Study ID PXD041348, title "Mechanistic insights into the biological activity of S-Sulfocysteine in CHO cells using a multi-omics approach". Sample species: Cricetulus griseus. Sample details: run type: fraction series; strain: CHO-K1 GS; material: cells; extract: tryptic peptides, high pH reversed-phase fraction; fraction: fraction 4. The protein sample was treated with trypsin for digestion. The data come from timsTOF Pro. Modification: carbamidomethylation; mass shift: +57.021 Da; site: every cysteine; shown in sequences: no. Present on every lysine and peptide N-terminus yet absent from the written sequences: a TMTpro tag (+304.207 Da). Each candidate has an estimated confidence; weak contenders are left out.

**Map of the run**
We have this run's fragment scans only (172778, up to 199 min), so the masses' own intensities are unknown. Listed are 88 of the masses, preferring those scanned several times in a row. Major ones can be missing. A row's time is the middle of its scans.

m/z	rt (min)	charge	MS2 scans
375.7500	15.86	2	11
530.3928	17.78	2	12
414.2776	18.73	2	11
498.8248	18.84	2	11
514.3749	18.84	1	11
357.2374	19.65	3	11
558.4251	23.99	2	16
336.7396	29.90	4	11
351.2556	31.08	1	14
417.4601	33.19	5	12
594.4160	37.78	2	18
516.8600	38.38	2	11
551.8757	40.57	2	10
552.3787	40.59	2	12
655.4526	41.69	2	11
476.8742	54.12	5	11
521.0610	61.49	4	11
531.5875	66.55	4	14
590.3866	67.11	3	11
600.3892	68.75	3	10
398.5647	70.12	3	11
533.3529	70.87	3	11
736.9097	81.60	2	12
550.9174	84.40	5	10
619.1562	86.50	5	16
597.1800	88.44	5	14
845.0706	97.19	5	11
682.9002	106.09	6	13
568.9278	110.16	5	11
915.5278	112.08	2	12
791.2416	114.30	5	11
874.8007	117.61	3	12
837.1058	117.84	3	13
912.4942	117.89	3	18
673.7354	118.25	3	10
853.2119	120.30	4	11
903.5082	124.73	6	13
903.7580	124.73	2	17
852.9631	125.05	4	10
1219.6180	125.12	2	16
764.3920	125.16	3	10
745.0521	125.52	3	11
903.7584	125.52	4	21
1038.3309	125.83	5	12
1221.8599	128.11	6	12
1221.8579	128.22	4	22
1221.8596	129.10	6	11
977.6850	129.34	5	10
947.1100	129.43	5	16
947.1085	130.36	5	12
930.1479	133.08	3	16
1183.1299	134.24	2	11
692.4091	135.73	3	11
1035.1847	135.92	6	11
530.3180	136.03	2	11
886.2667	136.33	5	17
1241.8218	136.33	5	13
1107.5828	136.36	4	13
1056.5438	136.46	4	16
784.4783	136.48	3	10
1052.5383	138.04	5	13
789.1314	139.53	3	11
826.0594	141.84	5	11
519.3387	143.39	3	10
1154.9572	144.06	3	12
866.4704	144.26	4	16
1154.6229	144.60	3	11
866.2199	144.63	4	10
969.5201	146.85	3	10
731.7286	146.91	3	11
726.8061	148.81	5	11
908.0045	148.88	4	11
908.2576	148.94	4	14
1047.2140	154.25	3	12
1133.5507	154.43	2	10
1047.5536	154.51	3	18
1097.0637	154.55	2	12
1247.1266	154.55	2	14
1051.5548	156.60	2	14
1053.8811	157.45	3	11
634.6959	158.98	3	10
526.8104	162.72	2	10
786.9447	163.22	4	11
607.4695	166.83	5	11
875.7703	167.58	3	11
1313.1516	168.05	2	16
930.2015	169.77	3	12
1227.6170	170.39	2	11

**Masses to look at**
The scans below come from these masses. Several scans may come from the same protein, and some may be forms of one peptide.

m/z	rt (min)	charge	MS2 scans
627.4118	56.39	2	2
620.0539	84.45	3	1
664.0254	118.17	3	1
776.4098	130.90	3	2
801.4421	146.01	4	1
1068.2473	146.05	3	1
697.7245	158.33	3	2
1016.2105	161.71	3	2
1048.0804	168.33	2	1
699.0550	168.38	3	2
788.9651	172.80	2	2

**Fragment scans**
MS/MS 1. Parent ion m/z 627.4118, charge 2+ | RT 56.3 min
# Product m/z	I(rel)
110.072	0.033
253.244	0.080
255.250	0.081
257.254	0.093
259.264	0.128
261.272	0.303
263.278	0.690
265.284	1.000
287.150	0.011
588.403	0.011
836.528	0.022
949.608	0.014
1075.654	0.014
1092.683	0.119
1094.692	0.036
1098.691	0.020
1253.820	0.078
Fragment annotation: 836.528 = y6
Shortlist:
* IASLGGK: 0.40
* LASIGGK: 0.05
Source protein: Protein canopy homolog 3 (Cnpy3, A0A061IPQ3), if the peptide is right

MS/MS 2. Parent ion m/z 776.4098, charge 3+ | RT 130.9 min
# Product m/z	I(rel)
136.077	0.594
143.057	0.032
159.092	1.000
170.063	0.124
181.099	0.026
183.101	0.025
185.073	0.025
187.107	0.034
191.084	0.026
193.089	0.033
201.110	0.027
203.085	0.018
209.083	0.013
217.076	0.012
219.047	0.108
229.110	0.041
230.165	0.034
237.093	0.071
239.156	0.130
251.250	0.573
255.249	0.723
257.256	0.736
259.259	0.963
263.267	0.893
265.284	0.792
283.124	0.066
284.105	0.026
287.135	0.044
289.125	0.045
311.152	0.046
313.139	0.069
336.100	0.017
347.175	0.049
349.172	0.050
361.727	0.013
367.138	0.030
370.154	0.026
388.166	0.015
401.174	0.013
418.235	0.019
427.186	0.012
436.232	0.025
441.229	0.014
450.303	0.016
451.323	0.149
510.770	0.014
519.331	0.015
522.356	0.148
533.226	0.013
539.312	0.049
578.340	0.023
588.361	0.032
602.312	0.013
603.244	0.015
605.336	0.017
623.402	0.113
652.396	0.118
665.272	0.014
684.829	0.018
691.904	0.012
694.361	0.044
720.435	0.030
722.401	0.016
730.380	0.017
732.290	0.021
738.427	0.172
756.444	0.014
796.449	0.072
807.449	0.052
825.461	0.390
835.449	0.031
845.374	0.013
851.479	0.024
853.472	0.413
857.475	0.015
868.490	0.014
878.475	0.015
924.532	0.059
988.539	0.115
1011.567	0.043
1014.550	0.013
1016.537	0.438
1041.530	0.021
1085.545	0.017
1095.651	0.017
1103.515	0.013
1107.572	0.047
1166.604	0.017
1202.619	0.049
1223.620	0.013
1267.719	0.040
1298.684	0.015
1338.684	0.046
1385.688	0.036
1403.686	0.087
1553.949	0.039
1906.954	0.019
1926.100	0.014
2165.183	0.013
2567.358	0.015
Fragment annotation: 159.092 = imm. W, 136.077 = imm. Y, 1016.537 = b7, 853.472 = b6, 825.461 = y5, 738.427 = y4, 451.323 = y1, 522.356 = y2, 652.396 = b3, 988.539 = a7, 623.402 = y3, 1403.686 = b10, 796.449 = b5, 924.532 = y6, 807.449 = y5-H2O, 1202.619 = b8, 539.312 = b2, 1011.567 = y7, 1385.688 = b10-H2O, 835.449 = b6-H2O
Shortlist:
* FSLSGGYWNSVSDTAK: 0.99
Source protein: non-specific serine/threonine protein kinase (H671_xg19889, A0A061I1H8)

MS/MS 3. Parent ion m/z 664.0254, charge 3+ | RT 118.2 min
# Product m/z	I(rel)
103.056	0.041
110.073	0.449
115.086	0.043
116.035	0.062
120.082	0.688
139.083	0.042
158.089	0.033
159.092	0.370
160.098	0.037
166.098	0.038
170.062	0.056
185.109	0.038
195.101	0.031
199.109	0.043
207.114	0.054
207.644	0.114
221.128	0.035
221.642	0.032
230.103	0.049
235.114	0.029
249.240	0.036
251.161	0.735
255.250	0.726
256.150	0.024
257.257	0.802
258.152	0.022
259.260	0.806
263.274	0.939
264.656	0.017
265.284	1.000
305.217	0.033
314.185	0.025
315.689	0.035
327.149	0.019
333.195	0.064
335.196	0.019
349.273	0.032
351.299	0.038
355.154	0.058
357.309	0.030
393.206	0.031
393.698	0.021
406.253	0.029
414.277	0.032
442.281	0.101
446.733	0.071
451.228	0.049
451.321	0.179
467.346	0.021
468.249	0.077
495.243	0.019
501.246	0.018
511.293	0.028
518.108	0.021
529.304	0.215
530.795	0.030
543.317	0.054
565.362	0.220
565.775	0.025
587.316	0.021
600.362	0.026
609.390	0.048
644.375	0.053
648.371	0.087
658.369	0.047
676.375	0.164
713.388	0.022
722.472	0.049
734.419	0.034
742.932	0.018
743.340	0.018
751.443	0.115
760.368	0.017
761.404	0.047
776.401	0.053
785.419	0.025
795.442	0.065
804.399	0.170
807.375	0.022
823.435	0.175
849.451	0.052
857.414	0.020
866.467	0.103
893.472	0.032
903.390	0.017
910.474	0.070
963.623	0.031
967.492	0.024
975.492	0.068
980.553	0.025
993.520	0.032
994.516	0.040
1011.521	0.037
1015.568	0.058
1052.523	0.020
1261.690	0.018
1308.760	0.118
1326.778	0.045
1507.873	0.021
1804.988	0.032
Fragment annotation: 120.082 = imm. F, 110.073 = imm. H, 159.092 = imm. W, 565.362 = y2, 529.304 = b2, 451.321 = y1, 823.435 = b4, 676.375 = b3, 751.443 = y3, 866.467 = y4, 648.371 = a3, 446.733 = b5-H2O^2, 910.474 = b5, 795.442 = a4, 849.451 = y4-NH3, 658.369 = b3-H2O, 994.516 = b6-H2O+i, 1011.521 = b6, 734.419 = y3-NH3, 305.217 = cleaved tag, 993.520 = b6-H2O, 221.642 = b1^2, 414.277 = a1, 511.293 = b2-H2O, 256.150 = b2-H2O^2
Shortlist:
* HSFFSTIDWNK: 0.99
Source protein: non-specific serine/threonine protein kinase (H671_xg19889, A0A061I1H8)

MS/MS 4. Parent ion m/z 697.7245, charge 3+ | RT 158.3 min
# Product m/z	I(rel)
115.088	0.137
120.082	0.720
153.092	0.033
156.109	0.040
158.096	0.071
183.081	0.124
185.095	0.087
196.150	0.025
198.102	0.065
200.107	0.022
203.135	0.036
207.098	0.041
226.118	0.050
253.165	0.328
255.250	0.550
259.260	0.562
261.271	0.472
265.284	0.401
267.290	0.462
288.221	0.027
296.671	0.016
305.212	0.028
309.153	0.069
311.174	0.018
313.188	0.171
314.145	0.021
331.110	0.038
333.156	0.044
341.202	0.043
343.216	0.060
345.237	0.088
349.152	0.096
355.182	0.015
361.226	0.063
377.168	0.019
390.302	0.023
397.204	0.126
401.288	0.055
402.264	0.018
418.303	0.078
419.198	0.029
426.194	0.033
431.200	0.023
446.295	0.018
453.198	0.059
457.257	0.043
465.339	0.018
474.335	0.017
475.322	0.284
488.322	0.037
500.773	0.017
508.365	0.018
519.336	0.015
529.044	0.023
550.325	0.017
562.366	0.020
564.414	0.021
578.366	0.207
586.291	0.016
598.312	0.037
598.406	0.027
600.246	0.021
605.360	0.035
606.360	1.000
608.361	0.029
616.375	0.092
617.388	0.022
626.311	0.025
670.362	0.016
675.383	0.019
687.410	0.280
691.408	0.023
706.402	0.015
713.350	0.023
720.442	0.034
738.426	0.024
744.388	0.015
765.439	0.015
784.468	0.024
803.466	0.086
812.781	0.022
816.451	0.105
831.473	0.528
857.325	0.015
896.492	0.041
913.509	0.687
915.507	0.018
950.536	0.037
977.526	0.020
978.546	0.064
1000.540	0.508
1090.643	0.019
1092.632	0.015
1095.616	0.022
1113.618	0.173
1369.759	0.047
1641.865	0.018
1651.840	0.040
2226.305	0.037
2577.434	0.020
Fragment annotation: 606.360 = b3, 120.082 = imm. F, 913.509 = y8, 831.473 = b5, 1000.540 = y9, 475.322 = b2, 687.410 = y6, 578.366 = a3, 1113.618 = y10, 816.451 = y7, 616.375 = y5, 418.303 = b1, 978.546 = b6, 401.288 = y3, 226.118 = PQ internal, 457.257 = y8^2, 896.492 = y8-NH3, 488.322 = y4, 305.212 = cleaved tag, 626.311 = PEAQSL internal, 390.302 = a1, 1095.616 = y10-H2O, 500.773 = y9^2
Shortlist:
* LGMPQFLSPEAQSLLR: 0.99
Source protein: non-specific serine/threonine protein kinase (H671_xg19889, A0A061I1H8)

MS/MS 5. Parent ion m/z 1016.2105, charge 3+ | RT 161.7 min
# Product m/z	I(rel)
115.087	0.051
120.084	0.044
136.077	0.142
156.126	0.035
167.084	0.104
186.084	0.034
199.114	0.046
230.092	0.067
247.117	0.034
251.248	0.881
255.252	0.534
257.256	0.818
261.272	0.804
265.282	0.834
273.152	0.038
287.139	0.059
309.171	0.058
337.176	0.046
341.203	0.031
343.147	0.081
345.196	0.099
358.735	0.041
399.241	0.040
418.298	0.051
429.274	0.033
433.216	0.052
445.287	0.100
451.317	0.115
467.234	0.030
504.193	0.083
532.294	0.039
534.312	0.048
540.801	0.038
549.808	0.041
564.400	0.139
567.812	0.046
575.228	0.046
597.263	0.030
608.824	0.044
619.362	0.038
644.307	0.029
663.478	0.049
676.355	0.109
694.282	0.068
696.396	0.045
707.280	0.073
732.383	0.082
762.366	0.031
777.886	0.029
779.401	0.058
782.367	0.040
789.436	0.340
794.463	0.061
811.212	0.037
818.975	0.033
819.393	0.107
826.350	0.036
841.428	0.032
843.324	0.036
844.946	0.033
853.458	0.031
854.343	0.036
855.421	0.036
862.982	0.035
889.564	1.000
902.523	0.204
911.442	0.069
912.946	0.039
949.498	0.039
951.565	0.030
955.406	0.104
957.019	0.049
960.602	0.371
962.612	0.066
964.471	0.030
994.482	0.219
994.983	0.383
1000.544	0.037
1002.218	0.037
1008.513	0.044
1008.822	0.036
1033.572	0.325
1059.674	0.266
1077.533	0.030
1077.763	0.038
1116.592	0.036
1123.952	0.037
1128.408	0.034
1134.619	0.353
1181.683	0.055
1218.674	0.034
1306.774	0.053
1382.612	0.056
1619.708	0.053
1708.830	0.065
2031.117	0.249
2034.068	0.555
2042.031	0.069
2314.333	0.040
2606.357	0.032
Fragment annotation: 889.564 = y5, 960.602 = y6, 1134.619 = b8, 789.436 = b5, 1033.572 = b7, 1059.674 = y7, 902.523 = b6, 136.077 = imm. Y, 564.400 = y2, 451.317 = y1, 676.355 = b4, 445.287 = y5^2, 707.280 = PCYTAN internal, 1708.830 = b13-H2O, 663.478 = y3, 957.019 = y14^2, 1116.592 = b8-H2O
Shortlist:
* AENGLLMTPCYTANFVAPEVLK: 0.99
Source protein: non-specific serine/threonine protein kinase (H671_xg19889, A0A061I1H8)

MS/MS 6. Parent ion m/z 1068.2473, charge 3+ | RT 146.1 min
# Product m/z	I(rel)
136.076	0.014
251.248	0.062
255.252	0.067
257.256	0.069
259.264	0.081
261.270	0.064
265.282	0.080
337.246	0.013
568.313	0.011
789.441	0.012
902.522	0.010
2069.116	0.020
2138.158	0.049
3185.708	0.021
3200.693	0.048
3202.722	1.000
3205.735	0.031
Fragment annotation: 3202.722 = prec, 2069.116 = y15, 136.076 = imm. Y, 789.441 = b5, 902.522 = b6
Shortlist:
* AENGLLMTPCYTANFVAPEVLKR: 0.60
Source protein: non-specific serine/threonine protein kinase (H671_xg19889, A0A061I1H8), if the peptide is right

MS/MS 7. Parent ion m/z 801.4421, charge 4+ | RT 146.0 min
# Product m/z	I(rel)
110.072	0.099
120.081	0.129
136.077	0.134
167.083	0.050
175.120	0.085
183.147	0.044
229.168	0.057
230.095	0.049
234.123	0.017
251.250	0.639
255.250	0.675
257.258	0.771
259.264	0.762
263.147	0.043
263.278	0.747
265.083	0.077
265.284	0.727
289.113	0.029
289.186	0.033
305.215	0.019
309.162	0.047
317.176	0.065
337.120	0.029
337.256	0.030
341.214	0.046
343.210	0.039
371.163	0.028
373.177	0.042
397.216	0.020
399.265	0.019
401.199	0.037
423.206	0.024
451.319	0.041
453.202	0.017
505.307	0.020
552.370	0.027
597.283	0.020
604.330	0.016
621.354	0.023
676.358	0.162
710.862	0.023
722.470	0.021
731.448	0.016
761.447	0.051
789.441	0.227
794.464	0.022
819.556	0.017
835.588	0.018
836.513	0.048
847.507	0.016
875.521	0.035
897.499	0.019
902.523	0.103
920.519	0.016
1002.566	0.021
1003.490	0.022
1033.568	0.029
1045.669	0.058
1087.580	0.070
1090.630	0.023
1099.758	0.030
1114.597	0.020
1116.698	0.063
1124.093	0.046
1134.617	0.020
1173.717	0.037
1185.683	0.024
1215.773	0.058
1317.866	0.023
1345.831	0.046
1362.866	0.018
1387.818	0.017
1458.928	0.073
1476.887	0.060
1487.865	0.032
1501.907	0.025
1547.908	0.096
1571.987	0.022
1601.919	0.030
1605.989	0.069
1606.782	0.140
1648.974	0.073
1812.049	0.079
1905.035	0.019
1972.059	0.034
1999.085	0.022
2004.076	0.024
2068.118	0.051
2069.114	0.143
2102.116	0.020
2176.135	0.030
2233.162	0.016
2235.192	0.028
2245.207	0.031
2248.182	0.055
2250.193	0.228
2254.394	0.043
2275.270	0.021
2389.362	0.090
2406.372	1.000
Against scan 5, the neutral mass is about 156.13 Da heavier. The peaks in common include that scan's b4, b5, b6, b7 and b8.
Fragment annotation: 789.441 = b5, 676.358 = b4, 2069.114 = y15, 136.077 = imm. Y, 120.081 = imm. F, 902.523 = b6, 1547.908 = y11, 175.120 = y1, 1812.049 = y13, 1648.974 = y12, 1116.698 = y7, 1476.887 = y10, 1215.773 = y8, 1045.669 = y6, 761.447 = a5, 1345.831 = y9-NH3, 1972.059 = y14, 1033.568 = b7, 1134.617 = b8, 305.215 = cleaved tag
Shortlist:
* AENGLLMTPCYTANFVAPEVLKR: 0.90
Source protein: non-specific serine/threonine protein kinase (H671_xg19889, A0A061I1H8)

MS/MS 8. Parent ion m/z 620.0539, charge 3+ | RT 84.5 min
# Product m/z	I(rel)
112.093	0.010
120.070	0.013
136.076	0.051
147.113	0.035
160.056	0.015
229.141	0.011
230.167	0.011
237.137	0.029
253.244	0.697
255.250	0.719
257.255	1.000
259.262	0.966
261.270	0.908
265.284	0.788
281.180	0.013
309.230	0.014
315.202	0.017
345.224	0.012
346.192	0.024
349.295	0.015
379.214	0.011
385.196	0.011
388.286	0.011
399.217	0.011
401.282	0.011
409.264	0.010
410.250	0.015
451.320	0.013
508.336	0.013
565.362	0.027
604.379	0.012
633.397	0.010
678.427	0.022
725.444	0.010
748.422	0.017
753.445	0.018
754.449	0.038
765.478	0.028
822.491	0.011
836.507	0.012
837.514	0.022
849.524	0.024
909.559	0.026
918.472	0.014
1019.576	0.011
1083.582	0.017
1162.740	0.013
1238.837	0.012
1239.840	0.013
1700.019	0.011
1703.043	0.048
Fragment annotation: 765.478 = y5, 565.362 = y3, 909.559 = b3, 410.250 = y6-NH3^2, 508.336 = y2, 451.320 = y1, 836.507 = y6
Shortlist:
* KGDIASLGGK: 0.90
Source protein: Protein canopy homolog 3 (Cnpy3, A0A061IPQ3)

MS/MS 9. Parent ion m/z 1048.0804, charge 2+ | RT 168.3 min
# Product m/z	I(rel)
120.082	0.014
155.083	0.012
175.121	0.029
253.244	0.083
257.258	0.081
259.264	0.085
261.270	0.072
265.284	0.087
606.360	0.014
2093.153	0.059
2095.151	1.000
Fragment annotation: 2095.151 = prec, 175.121 = y1, 606.360 = b3, 120.082 = imm. F
Shortlist:
* LGMPQFLSTEAQSLLR: 0.60
Source protein: a variant or close relative of non-specific serine/threonine protein kinase (H671_xg19889, A0A061I1H8), if the peptide is right

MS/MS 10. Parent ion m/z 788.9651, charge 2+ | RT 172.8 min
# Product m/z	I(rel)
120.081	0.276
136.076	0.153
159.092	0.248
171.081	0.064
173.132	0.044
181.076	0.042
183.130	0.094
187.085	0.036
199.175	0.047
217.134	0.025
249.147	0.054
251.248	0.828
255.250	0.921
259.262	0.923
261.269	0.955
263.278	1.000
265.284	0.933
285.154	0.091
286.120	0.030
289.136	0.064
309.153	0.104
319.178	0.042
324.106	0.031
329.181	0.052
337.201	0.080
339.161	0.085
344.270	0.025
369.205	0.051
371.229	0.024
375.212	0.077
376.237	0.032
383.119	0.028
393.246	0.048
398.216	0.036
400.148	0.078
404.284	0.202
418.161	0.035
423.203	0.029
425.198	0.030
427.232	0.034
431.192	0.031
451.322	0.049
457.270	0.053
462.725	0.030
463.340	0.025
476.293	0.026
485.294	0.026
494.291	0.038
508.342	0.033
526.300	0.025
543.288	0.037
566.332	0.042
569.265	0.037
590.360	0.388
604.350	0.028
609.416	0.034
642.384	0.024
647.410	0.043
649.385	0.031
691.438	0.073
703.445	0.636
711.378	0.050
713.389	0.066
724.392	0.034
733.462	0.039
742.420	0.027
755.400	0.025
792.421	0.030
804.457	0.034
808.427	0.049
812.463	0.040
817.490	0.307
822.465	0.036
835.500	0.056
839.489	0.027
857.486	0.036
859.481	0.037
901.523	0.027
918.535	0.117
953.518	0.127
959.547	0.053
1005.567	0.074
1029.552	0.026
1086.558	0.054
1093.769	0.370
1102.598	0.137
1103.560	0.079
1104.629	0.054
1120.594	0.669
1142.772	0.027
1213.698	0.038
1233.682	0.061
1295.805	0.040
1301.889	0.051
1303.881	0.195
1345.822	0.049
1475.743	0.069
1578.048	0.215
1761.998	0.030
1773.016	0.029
Fragment annotation: 1120.594 = b7, 703.445 = b3, 590.360 = b2, 817.490 = b4, 159.092 = imm. W, 404.284 = b1, 918.535 = b5, 1103.560 = b7-NH3, 1005.567 = b6, 1233.682 = b8, 329.181 = INT internal
Shortlist:
* VWINTSDIILV: 0.99
Source protein: non-specific serine/threonine protein kinase (H671_xg19889, A0A061I1H8)

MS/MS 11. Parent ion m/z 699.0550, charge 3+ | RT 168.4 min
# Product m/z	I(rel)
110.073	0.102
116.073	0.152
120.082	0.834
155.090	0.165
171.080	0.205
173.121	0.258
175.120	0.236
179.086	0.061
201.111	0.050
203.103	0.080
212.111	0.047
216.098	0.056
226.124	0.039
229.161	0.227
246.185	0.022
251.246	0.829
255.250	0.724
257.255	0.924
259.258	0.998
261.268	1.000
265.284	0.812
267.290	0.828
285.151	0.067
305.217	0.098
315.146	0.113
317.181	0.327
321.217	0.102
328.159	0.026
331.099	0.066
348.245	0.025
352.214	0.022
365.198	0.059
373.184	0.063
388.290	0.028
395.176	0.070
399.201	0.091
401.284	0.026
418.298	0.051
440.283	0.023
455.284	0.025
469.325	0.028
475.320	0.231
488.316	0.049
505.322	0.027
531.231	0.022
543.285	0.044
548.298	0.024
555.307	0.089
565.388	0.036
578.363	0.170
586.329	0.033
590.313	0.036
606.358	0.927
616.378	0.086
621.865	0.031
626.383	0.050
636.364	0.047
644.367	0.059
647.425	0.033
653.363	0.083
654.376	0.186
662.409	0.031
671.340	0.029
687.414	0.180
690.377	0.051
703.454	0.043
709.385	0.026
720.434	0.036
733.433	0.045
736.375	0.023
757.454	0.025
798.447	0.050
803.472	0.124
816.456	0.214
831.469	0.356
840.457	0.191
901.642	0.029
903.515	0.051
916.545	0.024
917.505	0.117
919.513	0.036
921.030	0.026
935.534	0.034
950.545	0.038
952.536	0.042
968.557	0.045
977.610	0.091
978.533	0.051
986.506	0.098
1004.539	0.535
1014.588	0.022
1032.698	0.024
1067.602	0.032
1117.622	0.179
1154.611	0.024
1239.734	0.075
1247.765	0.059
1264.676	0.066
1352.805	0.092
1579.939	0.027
Fragment annotation: 606.358 = b3, 120.082 = imm. F, 1004.539 = y9, 831.469 = b5, 175.120 = y1, 475.320 = b2, 816.456 = y7, 687.414 = y6, 1117.622 = y10, 578.363 = a3, 803.472 = a5, 917.505 = y8, 616.378 = y5, 1264.676 = y11, 373.184 = PQF internal, 418.298 = b1, 978.533 = b6, 798.447 = y7-H2O, 488.316 = y4, 950.545 = a6, 401.284 = y3
Shortlist:
* LGMPQFLSTEAQSLLR: 0.99
Source protein: a variant or close relative of non-specific serine/threonine protein kinase (H671_xg19889, A0A061I1H8)

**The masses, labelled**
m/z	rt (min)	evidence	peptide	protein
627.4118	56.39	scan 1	IASLGGK (only a guess)	Cnpy3, if the peptide is right
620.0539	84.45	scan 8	KGDIASLGGK	Cnpy3
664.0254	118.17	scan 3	HSFFSTIDWNK	non-specific serine/threonine protein kinase (A0A061I1H8)
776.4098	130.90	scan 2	FSLSGGYWNSVSDTAK	non-specific serine/threonine protein kinase (A0A061I1H8)
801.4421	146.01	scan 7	AENGLLMTPCYTANFVAPEVLKR	non-specific serine/threonine protein kinase (A0A061I1H8)
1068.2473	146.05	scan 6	AENGLLMTPCYTANFVAPEVLKR (uncertain)	non-specific serine/threonine protein kinase (A0A061I1H8), if the peptide is right
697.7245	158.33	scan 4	LGMPQFLSPEAQSLLR	non-specific serine/threonine protein kinase (A0A061I1H8)
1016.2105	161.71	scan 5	AENGLLMTPCYTANFVAPEVLK	non-specific serine/threonine protein kinase (A0A061I1H8)
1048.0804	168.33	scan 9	LGMPQFLSTEAQSLLR (uncertain)	a variant or close relative of non-specific serine/threonine protein kinase (A0A061I1H8), if the peptide is right
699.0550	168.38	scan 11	LGMPQFLSTEAQSLLR	a variant or close relative of non-specific serine/threonine protein kinase (A0A061I1H8)
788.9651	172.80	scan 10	VWINTSDIILV	non-specific serine/threonine protein kinase (A0A061I1H8)

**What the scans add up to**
- Scans 2, 3, 4, 5, 7, 10 and 11: 7 peptides of non-specific serine/threonine protein kinase (H671_xg19889, A0A061I1H8) or of its close relatives. Scans 6 and 9 may belong here too.